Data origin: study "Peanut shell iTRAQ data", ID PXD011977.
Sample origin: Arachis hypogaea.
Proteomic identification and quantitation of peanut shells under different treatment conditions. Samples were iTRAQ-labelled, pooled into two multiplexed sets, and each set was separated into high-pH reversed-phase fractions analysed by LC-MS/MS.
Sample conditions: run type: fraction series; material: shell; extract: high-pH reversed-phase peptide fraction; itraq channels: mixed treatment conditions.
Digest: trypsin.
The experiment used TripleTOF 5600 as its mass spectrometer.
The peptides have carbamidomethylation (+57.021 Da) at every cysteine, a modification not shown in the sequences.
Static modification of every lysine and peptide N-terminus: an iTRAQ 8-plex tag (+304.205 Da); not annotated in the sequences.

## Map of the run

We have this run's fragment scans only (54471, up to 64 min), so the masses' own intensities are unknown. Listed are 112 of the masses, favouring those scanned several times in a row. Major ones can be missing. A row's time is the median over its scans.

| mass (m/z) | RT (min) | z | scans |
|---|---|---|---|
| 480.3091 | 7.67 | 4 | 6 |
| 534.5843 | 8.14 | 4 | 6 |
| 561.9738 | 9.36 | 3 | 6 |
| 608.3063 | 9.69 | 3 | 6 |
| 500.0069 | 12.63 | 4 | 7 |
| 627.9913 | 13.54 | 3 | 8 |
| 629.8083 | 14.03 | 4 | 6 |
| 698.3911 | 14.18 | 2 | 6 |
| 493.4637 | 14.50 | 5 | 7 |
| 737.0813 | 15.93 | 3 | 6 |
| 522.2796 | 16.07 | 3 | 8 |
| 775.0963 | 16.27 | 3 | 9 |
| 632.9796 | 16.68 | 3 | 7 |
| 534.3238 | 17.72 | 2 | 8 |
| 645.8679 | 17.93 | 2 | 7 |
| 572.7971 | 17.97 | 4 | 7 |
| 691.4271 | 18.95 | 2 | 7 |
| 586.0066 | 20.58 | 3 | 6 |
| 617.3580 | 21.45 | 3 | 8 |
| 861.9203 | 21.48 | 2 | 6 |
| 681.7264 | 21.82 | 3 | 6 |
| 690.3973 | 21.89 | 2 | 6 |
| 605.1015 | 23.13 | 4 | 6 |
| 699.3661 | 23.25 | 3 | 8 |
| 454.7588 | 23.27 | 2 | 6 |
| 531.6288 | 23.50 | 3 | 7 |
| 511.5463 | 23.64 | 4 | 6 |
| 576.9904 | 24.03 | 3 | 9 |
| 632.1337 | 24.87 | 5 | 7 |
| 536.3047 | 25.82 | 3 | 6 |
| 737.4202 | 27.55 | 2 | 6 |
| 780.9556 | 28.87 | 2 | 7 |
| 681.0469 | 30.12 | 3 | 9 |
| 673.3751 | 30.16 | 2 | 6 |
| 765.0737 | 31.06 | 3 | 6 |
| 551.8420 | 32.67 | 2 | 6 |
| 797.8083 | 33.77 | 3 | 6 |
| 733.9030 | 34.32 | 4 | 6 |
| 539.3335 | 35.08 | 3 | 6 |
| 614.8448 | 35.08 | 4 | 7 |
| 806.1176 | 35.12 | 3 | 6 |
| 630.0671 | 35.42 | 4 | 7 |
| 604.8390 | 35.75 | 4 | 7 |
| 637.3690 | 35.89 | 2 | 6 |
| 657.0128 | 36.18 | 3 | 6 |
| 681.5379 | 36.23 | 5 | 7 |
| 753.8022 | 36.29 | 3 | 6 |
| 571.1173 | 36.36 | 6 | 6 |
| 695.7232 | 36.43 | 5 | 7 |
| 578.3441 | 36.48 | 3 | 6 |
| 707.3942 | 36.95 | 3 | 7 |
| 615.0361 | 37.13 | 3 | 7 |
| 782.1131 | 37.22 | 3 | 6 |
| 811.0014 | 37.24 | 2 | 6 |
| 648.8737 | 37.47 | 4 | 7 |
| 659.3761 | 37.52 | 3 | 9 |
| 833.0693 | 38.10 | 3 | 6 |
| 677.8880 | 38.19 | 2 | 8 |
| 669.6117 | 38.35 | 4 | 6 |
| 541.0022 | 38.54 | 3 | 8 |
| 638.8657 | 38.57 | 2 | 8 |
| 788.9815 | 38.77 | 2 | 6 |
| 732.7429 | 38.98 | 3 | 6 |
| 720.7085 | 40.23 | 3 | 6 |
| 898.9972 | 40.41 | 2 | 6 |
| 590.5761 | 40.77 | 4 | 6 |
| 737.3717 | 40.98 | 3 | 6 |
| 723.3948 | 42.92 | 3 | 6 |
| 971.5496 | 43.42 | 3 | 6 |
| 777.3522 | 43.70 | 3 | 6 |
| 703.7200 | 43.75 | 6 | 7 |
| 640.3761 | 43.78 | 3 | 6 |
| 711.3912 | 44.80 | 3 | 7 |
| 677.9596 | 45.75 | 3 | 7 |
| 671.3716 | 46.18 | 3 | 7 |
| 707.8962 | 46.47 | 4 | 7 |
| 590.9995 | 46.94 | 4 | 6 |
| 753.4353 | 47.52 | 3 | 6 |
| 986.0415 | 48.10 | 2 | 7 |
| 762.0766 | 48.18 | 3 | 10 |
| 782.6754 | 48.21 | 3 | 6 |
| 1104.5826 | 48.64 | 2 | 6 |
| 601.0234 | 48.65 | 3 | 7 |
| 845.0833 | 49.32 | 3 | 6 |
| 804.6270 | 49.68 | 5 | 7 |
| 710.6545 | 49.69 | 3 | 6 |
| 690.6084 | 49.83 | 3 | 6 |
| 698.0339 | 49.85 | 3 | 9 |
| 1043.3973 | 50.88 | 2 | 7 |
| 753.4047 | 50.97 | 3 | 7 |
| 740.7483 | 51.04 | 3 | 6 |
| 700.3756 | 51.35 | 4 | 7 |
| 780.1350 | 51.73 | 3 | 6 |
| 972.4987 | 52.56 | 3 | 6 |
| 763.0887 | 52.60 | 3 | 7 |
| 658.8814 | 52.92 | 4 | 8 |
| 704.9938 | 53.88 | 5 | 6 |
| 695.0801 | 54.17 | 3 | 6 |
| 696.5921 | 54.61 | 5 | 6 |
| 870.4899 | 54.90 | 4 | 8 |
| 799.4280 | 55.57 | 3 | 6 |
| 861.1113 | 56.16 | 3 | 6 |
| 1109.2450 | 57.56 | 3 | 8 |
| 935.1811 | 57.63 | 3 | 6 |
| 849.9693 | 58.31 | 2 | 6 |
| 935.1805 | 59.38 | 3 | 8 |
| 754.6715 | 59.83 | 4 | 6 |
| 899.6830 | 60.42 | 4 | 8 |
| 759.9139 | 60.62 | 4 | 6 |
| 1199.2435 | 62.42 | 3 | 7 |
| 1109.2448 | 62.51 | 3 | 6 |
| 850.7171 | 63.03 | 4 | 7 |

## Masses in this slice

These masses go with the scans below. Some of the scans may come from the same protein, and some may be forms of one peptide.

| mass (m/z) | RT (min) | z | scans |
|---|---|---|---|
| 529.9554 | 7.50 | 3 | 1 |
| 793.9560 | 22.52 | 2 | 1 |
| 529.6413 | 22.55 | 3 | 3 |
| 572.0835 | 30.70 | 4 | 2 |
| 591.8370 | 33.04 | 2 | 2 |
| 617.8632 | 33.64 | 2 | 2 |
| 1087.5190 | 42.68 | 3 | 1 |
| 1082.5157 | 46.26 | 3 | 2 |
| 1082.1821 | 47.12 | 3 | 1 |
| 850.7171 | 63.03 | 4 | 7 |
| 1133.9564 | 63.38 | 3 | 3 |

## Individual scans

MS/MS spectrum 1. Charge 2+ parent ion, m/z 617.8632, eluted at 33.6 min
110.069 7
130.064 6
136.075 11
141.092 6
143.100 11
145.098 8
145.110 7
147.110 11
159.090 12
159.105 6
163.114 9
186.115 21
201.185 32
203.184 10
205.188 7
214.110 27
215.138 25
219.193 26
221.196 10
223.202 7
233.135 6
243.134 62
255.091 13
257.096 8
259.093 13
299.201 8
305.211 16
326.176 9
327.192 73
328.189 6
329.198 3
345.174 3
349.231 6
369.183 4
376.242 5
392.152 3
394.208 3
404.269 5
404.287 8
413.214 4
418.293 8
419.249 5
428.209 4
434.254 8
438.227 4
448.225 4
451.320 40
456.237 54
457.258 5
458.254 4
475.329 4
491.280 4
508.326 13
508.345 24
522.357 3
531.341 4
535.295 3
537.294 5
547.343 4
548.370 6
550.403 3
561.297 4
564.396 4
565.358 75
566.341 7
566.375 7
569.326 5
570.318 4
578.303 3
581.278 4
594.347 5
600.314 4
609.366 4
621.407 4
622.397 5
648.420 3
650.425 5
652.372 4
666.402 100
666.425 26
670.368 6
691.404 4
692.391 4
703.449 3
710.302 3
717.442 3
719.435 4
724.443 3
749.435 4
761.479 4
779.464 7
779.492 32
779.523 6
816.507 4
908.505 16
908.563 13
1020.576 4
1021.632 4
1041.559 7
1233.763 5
Peak assignments: none made
Top candidate: no peptide assigned

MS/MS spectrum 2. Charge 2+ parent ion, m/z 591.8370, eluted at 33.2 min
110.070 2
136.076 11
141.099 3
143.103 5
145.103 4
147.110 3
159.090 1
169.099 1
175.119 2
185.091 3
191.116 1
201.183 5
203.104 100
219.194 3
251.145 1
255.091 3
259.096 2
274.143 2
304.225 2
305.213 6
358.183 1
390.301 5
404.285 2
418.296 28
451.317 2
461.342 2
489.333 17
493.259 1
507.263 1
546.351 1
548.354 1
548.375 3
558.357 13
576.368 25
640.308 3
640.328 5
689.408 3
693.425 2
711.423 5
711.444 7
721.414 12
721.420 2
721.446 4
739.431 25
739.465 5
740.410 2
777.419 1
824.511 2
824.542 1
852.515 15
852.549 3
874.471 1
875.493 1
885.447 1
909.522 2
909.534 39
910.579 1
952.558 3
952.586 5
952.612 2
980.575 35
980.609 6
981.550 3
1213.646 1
Peak assignments:
y2 203.104
y3 274.143
b1 418.296
b2 489.333
b3 576.368
b4 739.431
b5 852.515
b6 909.534
b7 980.575
y2-H2O 185.091
b3-H2O 558.357
b4-H2O 721.420
a1 390.301
a2 461.342
a3 548.375
int. AP 169.099
immonium Y 136.076
whole tag 305.213
Top candidate: LASYLGAPS
Probability: 0.99

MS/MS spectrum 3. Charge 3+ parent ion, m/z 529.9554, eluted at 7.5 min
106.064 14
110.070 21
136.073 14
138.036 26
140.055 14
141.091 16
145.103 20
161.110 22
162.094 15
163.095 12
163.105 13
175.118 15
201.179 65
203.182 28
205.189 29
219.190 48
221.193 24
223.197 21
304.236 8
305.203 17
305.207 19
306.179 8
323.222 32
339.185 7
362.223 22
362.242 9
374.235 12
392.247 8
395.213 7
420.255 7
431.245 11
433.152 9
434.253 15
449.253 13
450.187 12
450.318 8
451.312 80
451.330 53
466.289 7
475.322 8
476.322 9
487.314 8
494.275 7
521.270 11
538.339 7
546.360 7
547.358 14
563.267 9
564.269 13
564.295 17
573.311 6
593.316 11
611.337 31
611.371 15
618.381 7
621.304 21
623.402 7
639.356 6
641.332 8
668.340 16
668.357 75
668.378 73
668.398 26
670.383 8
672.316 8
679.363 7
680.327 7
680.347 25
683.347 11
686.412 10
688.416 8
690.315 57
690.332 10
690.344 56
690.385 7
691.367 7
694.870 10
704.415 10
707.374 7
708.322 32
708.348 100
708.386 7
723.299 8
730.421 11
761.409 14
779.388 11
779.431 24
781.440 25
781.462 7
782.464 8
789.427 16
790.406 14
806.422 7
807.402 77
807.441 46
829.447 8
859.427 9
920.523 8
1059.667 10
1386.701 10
Peak assignments:
y1 451.312
y2 611.337
y2^2 306.179
y3 668.378
y4 781.462
b3 564.295
b4 621.304
b5 708.348
b6 807.402
b5-H2O 690.332
Top candidate: GSDGSVIGCK
Probability: 0.75
Lower-ranked matches: something unlisted [0.25]

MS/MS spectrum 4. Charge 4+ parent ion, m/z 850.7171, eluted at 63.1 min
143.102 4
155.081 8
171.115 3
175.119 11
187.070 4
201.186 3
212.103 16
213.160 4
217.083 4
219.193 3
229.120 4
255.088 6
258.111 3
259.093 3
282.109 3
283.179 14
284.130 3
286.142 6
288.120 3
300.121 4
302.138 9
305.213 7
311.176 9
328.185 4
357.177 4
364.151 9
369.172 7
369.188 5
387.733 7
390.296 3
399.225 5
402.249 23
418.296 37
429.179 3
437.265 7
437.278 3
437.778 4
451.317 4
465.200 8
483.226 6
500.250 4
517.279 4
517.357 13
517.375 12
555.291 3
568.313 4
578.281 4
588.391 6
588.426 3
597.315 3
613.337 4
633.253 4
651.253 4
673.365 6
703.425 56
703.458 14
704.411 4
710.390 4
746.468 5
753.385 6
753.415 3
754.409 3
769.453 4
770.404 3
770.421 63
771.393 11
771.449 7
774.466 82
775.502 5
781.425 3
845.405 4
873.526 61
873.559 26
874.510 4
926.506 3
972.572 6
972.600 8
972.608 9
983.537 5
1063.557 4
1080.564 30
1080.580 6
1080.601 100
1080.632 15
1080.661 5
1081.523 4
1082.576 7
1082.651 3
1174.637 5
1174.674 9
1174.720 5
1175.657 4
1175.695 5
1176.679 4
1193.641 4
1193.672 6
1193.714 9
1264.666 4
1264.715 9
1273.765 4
Peak assignments:
y1 175.119
y3 402.249
y4 517.279
y6 673.365
y7 770.421
y9 926.506
y10 983.537
y11 1080.580
y12 1193.672
y13 1264.715
b1 418.296
b2 517.357
b3 588.391
b4 703.425
b5 774.466
b6 873.526
b7 972.600
b9 1174.674
y4-NH3 500.250
y6-H2O^2 328.185
y7-NH3 753.385
y11-NH3 1063.557
y12-H2O 1175.657
a1 390.296
a5 746.468
int. PG 155.081
int. AD 187.070
int. PGG 212.103
int. LV 213.160
int. DT 217.083
int. DL 229.120
int. ADA 258.111
int. VAD 286.142
int. ADT 288.120
int. VADA 357.177
int. TFD 364.151
int. DLVA 399.225
int. DTTF 465.200
whole tag 305.213
Top candidate: IVADAVVSDVADTTFDLVALPGGVPGVDNLR
Probability: 0.99

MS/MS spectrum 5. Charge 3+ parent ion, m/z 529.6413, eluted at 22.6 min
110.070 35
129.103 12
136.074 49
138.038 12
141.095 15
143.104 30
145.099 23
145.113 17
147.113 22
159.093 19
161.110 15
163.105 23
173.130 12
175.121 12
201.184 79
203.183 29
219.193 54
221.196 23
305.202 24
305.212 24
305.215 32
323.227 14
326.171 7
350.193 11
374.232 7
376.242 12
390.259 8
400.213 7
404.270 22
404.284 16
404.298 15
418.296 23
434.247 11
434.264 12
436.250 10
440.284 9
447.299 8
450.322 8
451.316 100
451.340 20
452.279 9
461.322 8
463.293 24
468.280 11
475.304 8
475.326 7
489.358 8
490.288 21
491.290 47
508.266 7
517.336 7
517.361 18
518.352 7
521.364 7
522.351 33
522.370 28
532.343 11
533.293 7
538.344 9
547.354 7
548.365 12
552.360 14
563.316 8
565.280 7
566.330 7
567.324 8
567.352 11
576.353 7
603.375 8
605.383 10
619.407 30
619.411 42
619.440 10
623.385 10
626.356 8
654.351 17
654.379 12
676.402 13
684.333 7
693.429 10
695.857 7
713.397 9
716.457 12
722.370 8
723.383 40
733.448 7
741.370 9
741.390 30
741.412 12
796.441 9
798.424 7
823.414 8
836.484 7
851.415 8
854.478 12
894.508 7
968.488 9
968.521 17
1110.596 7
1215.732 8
Peak assignments:
y1 451.316
y2 522.351
y3 619.407
y4 733.448
b1 491.290
b2 654.351
b3 741.390
b4 854.478
b5 968.521
b3-H2O 723.383
a1 463.293
a2 626.356
a3 713.397
immonium Y 136.074
immonium W 159.093
whole tag 305.212
Top candidate: WYSLNPAK
Probability: 0.99

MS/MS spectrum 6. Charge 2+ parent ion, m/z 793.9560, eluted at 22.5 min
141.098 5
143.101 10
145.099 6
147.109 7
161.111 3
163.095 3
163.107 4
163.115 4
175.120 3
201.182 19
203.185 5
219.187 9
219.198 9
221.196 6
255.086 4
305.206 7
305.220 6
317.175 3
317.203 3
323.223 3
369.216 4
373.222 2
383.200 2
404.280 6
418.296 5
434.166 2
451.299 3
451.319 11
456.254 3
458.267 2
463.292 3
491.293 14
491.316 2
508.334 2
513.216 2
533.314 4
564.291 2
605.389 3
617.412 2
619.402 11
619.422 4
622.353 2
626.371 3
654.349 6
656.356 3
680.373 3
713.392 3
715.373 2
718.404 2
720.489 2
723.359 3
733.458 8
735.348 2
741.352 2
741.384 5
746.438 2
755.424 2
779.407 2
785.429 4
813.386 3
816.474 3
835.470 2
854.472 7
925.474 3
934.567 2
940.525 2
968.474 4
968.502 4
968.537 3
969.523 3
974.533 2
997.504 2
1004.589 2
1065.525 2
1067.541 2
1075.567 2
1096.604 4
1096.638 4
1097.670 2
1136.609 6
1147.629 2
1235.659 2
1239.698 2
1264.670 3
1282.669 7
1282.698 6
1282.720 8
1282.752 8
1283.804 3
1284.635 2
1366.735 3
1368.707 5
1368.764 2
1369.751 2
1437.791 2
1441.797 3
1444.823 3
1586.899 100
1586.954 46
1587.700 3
Same neutral mass as scan 5, in a different charge state and at about the same time. Recurring here: that scan's b1, b2, b3, b4, b5, y1, y3 and y4.
Peak assignments:
y1 451.319
y3 619.402
y4 733.458
y7 1096.638
b1 491.293
b2 654.349
b3 741.384
b4 854.472
b5 968.502
b7 1136.609
a1 463.292
a2 626.371
a3 713.392
a5 940.525
Top candidate: WYSLNPAK
Probability: 0.99

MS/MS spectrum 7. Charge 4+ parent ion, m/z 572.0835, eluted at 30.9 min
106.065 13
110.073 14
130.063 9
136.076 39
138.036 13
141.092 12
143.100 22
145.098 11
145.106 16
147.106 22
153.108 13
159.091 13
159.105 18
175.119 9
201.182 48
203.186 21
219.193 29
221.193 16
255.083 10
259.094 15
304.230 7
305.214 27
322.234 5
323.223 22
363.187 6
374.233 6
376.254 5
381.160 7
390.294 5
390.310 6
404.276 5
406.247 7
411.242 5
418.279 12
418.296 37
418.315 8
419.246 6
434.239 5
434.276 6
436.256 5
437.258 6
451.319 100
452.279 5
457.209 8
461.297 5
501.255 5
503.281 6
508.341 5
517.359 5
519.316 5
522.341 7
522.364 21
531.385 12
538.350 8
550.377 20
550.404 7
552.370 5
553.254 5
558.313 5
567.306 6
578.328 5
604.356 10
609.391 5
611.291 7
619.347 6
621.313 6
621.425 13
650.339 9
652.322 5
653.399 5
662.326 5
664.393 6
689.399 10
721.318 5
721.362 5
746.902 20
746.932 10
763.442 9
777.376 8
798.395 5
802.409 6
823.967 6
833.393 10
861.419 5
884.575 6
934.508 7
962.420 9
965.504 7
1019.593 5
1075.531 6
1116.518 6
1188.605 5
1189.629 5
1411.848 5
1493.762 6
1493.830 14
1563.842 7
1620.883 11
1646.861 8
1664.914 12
Peak assignments:
y1 451.319
y2 550.377
y3 621.425
y14^2 934.508
b1 418.296
b2 531.385
b9^2 689.399
b10^2 746.902
b11 1563.842
b12 1664.914
b6-NH3 1019.593
b12-H2O 1646.861
a1 390.294
int. PPFD 457.209
immonium Y 136.076
whole tag 305.214
Top candidate: ILEGYRPPFDATAVK
Probability: 0.99

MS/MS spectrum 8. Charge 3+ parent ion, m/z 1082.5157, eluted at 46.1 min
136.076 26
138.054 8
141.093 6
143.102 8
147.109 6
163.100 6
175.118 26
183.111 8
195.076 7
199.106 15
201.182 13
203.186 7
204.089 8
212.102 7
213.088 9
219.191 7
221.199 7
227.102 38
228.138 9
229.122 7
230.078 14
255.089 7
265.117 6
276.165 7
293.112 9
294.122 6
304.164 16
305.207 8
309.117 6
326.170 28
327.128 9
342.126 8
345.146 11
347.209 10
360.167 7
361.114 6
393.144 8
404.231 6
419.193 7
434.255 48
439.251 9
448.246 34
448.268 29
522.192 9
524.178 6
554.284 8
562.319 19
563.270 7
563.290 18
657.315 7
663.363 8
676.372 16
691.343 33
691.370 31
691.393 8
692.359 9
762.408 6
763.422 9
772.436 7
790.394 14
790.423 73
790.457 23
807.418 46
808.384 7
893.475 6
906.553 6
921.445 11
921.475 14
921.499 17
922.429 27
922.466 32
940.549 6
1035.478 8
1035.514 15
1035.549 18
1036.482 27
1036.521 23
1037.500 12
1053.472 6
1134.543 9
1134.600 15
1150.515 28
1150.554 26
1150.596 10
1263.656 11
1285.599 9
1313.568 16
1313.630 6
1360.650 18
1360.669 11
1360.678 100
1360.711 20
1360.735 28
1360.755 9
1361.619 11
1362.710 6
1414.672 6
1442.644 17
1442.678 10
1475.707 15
Peak assignments:
y1 175.118
y2 276.165
y3 347.209
y4 448.246
y5 563.270
y6 676.372
y7 807.418
y8 922.429
y9 1035.514
y10 1134.600
y12 1360.678
y13 1475.707
b1 434.255
b2 562.319
b3 691.343
b4 790.423
b5 921.475
b6 1036.482
b7 1150.554
b9 1442.644
a3 663.363
a5 893.475
int. PE-CO 199.106
int. DP 213.088
int. PE 227.102
int. N(deam)N 230.078
int. YE-CO 265.117
int. YE 293.112
int. PEV 326.170
int. N(deam)NY 393.144
int. MN(deam)NY 524.178
int. PEVLD 554.284
immonium Y 136.076
Top candidate: EQEVMN(deam)NYEVQTDPEVLDMLDTATR
Probability: 0.90
Lower-ranked matches: EQEVMNN(deam)YEVQTDPEVLDMLDTATR [0.10]

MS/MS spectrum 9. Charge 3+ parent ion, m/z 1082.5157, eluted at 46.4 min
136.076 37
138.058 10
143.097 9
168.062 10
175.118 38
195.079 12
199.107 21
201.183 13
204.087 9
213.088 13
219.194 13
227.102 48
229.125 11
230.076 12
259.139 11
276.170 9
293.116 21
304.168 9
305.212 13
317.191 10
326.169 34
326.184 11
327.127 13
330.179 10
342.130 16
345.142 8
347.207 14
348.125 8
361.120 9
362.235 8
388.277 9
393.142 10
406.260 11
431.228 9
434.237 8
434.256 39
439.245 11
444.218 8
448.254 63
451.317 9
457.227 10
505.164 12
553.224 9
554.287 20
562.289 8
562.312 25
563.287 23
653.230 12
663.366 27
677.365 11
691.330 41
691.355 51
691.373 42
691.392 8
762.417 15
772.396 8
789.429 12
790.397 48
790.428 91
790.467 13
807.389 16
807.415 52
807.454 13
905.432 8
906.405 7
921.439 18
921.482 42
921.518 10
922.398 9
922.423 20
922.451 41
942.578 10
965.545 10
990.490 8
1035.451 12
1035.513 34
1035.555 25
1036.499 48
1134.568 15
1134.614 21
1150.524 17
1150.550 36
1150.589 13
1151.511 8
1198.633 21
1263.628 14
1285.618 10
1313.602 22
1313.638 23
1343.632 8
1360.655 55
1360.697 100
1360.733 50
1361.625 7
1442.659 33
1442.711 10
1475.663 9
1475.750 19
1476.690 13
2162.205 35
Same precursor as scan 8 and at about the same time. Recurring here: scan 8's y1, y2, y3, y4, y7, y8, y9 and y12.
Peak assignments:
y1 175.118
y2 276.170
y3 347.207
y4 448.254
y5 563.287
y7 807.415
y8 922.423
y9 1035.513
y10 1134.568
y11 1263.628
y12 1360.697
b1 434.256
b2 562.312
b3 691.355
b4 790.428
b5 921.482
b6 1036.499
b7 1150.524
b8 1313.602
b9 1442.659
y2-NH3 259.139
y3-NH3 330.179
y4-NH3 431.228
y12-NH3 1343.632
a1 406.260
a3 663.366
int. PE-CO 199.107
int. DP 213.088
int. PE 227.102
int. YE 293.116
int. PEV 326.169
int. DPE 342.130
int. QTD 345.142
int. MN(deam)N 361.120
int. N(deam)NY 393.142
int. EVLD 457.227
int. PEVLD 554.287
immonium Y 136.076
whole tag 305.212
Top candidate: EQEVMN(deam)NYEVQTDPEVLDMLDTATR
Probability: 0.90

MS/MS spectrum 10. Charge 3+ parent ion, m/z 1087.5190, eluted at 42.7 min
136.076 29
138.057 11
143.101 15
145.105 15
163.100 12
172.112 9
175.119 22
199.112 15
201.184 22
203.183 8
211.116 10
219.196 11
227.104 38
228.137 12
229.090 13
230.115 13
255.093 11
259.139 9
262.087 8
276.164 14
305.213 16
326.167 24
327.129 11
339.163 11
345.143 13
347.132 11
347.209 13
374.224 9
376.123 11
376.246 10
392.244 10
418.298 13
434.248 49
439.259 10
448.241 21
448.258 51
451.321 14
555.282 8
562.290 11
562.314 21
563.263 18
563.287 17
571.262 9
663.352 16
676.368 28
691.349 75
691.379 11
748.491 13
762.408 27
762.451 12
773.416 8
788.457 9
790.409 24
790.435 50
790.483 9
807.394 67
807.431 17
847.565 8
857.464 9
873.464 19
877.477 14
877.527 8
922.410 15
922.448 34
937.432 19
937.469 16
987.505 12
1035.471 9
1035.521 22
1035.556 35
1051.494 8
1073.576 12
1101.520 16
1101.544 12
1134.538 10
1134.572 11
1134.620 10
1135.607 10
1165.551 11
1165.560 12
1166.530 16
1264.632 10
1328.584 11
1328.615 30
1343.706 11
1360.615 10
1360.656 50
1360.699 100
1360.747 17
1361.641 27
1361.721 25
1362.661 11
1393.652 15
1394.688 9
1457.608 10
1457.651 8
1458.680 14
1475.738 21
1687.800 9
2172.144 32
Relative to scan 8, this peptide measures about 15.01 Da heavier. The peaks in common include scan 8's b4, y1, y2, y3, y6, y8, y9 and y12. Shifted by that mass: scan 8's b6 to 1051.494, b7 to 1165.551, b9 to 1457.651.
Peak assignments:
y1 175.119
y2 276.164
y3 347.209
y4 448.258
y5 563.287
y6 676.368
y7 807.394
y8 922.448
y9 1035.521
y10 1134.572
y12 1360.699
b1 434.248
b2 562.314
b3 691.349
b4 790.435
b5 937.469
b6 1051.494
b7 1165.551
b8 1328.615
b9 1457.651
y2-NH3 259.139
y13-NH3 1458.680
y15-NH3 1687.800
b5-CH4SO 873.464
b6-CH4SO 987.505
b9-CH4SO 1393.652
a3 663.352
int. QTD-H2O 327.129
int. QTD 345.143
int. PEVL 439.259
immonium Y 136.076
whole tag 305.213
Top candidate: EQEVM(ox)NNYEVQTDPEVLDMLDTATR
Probability: 0.99

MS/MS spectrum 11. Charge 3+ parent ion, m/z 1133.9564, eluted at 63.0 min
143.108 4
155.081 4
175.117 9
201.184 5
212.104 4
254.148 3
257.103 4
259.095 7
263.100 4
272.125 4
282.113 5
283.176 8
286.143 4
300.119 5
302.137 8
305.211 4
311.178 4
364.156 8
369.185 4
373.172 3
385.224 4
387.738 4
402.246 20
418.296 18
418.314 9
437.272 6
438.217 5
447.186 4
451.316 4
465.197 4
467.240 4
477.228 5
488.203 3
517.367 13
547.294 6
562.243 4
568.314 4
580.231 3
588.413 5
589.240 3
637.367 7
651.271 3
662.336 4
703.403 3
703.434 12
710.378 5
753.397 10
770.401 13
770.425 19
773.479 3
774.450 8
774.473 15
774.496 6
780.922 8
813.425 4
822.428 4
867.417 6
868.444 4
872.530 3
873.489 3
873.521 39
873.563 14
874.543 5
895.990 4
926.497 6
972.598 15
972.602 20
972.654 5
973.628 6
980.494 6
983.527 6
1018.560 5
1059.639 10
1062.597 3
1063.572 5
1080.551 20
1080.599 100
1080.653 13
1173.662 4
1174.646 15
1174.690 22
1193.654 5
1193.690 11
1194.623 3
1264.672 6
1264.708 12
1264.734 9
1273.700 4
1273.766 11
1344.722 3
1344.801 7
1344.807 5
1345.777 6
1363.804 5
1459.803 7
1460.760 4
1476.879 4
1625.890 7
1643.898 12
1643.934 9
Same neutral mass as scan 4, at another charge and at about the same time. Shared peaks include that scan's y1, y3, y7, y9, y10, y11, y12 and y13.
Peak assignments:
y1 175.117
y3 402.246
y7 770.425
y9 926.497
y10 983.527
y11 1080.599
y12 1193.654
y13 1264.708
y15 1476.879
b1 418.296
b2 517.367
b3 588.413
b4 703.434
b5 774.473
b6 873.521
b7 972.602
b8 1059.639
b9 1174.646
b12 1459.803
y3-NH3 385.224
y7-NH3 753.397
y11-NH3 1063.572
y14-H2O 1345.777
b14-H2O 1643.898
int. PG 155.081
int. PGG 212.104
int. GVP 254.148
int. GVD 272.125
int. VAD 286.143
int. VSD 302.137
int. SDVA 373.172
int. DTTF 465.197
Top candidate: IVADAVVSDVADTTFDLVALPGGVPGVDNLR
Probability: 0.99

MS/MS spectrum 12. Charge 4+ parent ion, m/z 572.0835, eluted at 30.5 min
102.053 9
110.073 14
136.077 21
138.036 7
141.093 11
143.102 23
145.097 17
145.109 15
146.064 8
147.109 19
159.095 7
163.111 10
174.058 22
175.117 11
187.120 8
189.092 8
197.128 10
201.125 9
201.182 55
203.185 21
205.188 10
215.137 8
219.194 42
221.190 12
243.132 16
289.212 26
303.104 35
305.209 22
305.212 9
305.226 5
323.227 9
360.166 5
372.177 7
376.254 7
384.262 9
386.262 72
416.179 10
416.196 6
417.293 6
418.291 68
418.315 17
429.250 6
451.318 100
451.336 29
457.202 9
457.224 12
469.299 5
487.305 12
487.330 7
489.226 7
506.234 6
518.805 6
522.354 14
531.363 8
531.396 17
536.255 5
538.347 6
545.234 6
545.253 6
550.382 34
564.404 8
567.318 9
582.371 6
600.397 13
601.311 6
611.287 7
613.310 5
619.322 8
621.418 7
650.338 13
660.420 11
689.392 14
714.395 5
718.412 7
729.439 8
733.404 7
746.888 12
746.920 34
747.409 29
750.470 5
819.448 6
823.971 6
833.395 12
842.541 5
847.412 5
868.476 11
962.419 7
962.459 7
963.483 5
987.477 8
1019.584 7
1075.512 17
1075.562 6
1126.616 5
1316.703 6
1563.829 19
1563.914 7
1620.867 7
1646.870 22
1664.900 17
Same precursor as scan 7 and at about the same time. The peaks in common include scan 7's b1, b9^2, b11, b12, y1, y2 and y3.
Peak assignments:
y1 451.318
y2 550.382
y3 621.418
b1 418.291
b3 660.420
b6^2 518.805
b9^2 689.392
b10^2 746.920
b11 1563.829
b12 1664.900
b13^2 868.476
b6-NH3 1019.584
b12-H2O 1646.870
int. PPFD 457.202
int. EGYR 506.234
immonium E 102.053
immonium Y 136.077
whole tag 305.212
Top candidate: ILEGYRPPFDATAVK
Probability: 0.99

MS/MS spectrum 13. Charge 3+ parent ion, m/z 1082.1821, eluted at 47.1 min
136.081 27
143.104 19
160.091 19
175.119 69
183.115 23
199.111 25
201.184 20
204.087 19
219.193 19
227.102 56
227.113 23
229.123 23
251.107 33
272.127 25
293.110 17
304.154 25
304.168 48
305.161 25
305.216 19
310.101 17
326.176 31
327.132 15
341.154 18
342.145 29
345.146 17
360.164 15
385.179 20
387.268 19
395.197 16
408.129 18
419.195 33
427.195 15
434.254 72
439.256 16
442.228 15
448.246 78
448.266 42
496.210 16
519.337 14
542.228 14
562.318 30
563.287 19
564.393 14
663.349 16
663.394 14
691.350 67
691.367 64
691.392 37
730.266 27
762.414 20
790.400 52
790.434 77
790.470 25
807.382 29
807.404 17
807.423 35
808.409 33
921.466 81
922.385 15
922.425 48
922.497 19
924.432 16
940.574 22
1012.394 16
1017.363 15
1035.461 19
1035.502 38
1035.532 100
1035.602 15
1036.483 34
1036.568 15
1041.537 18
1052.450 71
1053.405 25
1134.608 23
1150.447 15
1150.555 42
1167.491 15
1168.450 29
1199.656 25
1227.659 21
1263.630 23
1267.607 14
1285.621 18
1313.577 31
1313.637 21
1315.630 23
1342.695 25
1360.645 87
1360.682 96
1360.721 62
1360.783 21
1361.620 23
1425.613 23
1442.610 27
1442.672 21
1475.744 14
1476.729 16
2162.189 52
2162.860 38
Relative to scan 8, the neutral mass is about 1.00 Da lighter. Shared peaks include scan 8's b3, b4, b5, y1, y4, y7, y8 and y12. Shifted by that mass: scan 8's b6 to 1035.502.
Peak assignments:
y1 175.119
y4 448.246
y5 563.287
y7 807.404
y8 922.425
y11 1263.630
y12 1360.682
b1 434.254
b2 562.318
b3 691.350
b4 790.434
b5 921.466
b6 1035.502
y7-H2O^2 395.197
a3 663.349
int. PEVL 439.256
Top candidate: EQEVMNNYEVQTDPEVLDMLDTATR
Probability: 0.99

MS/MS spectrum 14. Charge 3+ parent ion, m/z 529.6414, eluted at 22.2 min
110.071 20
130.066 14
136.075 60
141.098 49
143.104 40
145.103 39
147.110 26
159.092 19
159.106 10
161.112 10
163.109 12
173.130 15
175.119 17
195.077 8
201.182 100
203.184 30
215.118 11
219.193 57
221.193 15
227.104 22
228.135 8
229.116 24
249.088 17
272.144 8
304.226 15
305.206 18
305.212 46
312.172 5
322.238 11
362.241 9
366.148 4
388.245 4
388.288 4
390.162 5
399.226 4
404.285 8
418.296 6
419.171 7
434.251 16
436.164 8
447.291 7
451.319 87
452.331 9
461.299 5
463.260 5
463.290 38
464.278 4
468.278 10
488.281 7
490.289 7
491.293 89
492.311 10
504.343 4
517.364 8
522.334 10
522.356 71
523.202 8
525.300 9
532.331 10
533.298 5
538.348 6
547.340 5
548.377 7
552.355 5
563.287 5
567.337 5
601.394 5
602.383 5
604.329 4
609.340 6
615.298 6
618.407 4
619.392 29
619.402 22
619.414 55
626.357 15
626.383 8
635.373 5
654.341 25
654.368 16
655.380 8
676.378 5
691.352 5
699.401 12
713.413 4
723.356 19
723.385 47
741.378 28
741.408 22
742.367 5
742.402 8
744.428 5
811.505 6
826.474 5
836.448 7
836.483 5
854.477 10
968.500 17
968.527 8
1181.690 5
The same precursor as scan 5 and at about the same time. Shared peaks include that scan's b1, b3, b4, b5, y1, y2 and y3.
Peak assignments:
y1 451.319
y2 522.356
y3 619.402
b1 491.293
b2 654.368
b3 741.378
b4 854.477
b5 968.527
y2-H2O 504.343
y3-H2O 601.394
y3-NH3 602.383
b3-H2O 723.385
b4-H2O 836.448
a1 463.290
a2 626.357
a4 826.474
immonium Y 136.075
immonium W 159.092
whole tag 305.212
Top candidate: WYSLNPAK
Probability: 0.99

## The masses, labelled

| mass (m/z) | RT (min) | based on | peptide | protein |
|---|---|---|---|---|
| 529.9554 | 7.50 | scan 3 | GSDGSVIGCK (uncertain) | Thaumatin-like protein (A0A445E6Y1), if the peptide is right |
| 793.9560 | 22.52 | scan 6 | WYSLNPAK | ACT domain-containing protein (A0A445AAT5) |
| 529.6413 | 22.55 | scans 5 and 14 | WYSLNPAK | ACT domain-containing protein (A0A445AAT5) |
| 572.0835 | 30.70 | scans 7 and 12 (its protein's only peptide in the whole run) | ILEGYRPPFDATAVK | GATA (rests on one peptide) |
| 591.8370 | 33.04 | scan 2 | LASYLGAPS | ACT domain-containing protein (A0A445AAT5) |
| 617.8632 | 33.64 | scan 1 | unassigned | - |
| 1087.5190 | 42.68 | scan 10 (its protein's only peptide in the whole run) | EQEVM(ox)NNYEVQTDPEVLDMLDTATR | UspA domain-containing protein (A0A445E443) (rests on one peptide) |
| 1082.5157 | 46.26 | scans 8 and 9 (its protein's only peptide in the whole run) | EQEVMN(deam)NYEVQTDPEVLDMLDTATR | UspA domain-containing protein (A0A445E443) (rests on one peptide) |
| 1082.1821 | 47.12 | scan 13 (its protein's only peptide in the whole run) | EQEVMNNYEVQTDPEVLDMLDTATR | UspA domain-containing protein (A0A445E443) (rests on one peptide) |
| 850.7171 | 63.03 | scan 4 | IVADAVVSDVADTTFDLVALPGGVPGVDNLR | DJ-1/PfpI domain-containing protein (A0A445CI93) |
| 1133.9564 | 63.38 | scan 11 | IVADAVVSDVADTTFDLVALPGGVPGVDNLR | DJ-1/PfpI domain-containing protein (A0A445CI93) |

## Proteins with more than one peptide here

- Scans 2, 5, 6 and 14: 2 peptides of ACT domain-containing protein (Ahy_B03g068763, A0A445AAT5). These scans cover residues 277-284 and 924-932 of its 932 residues.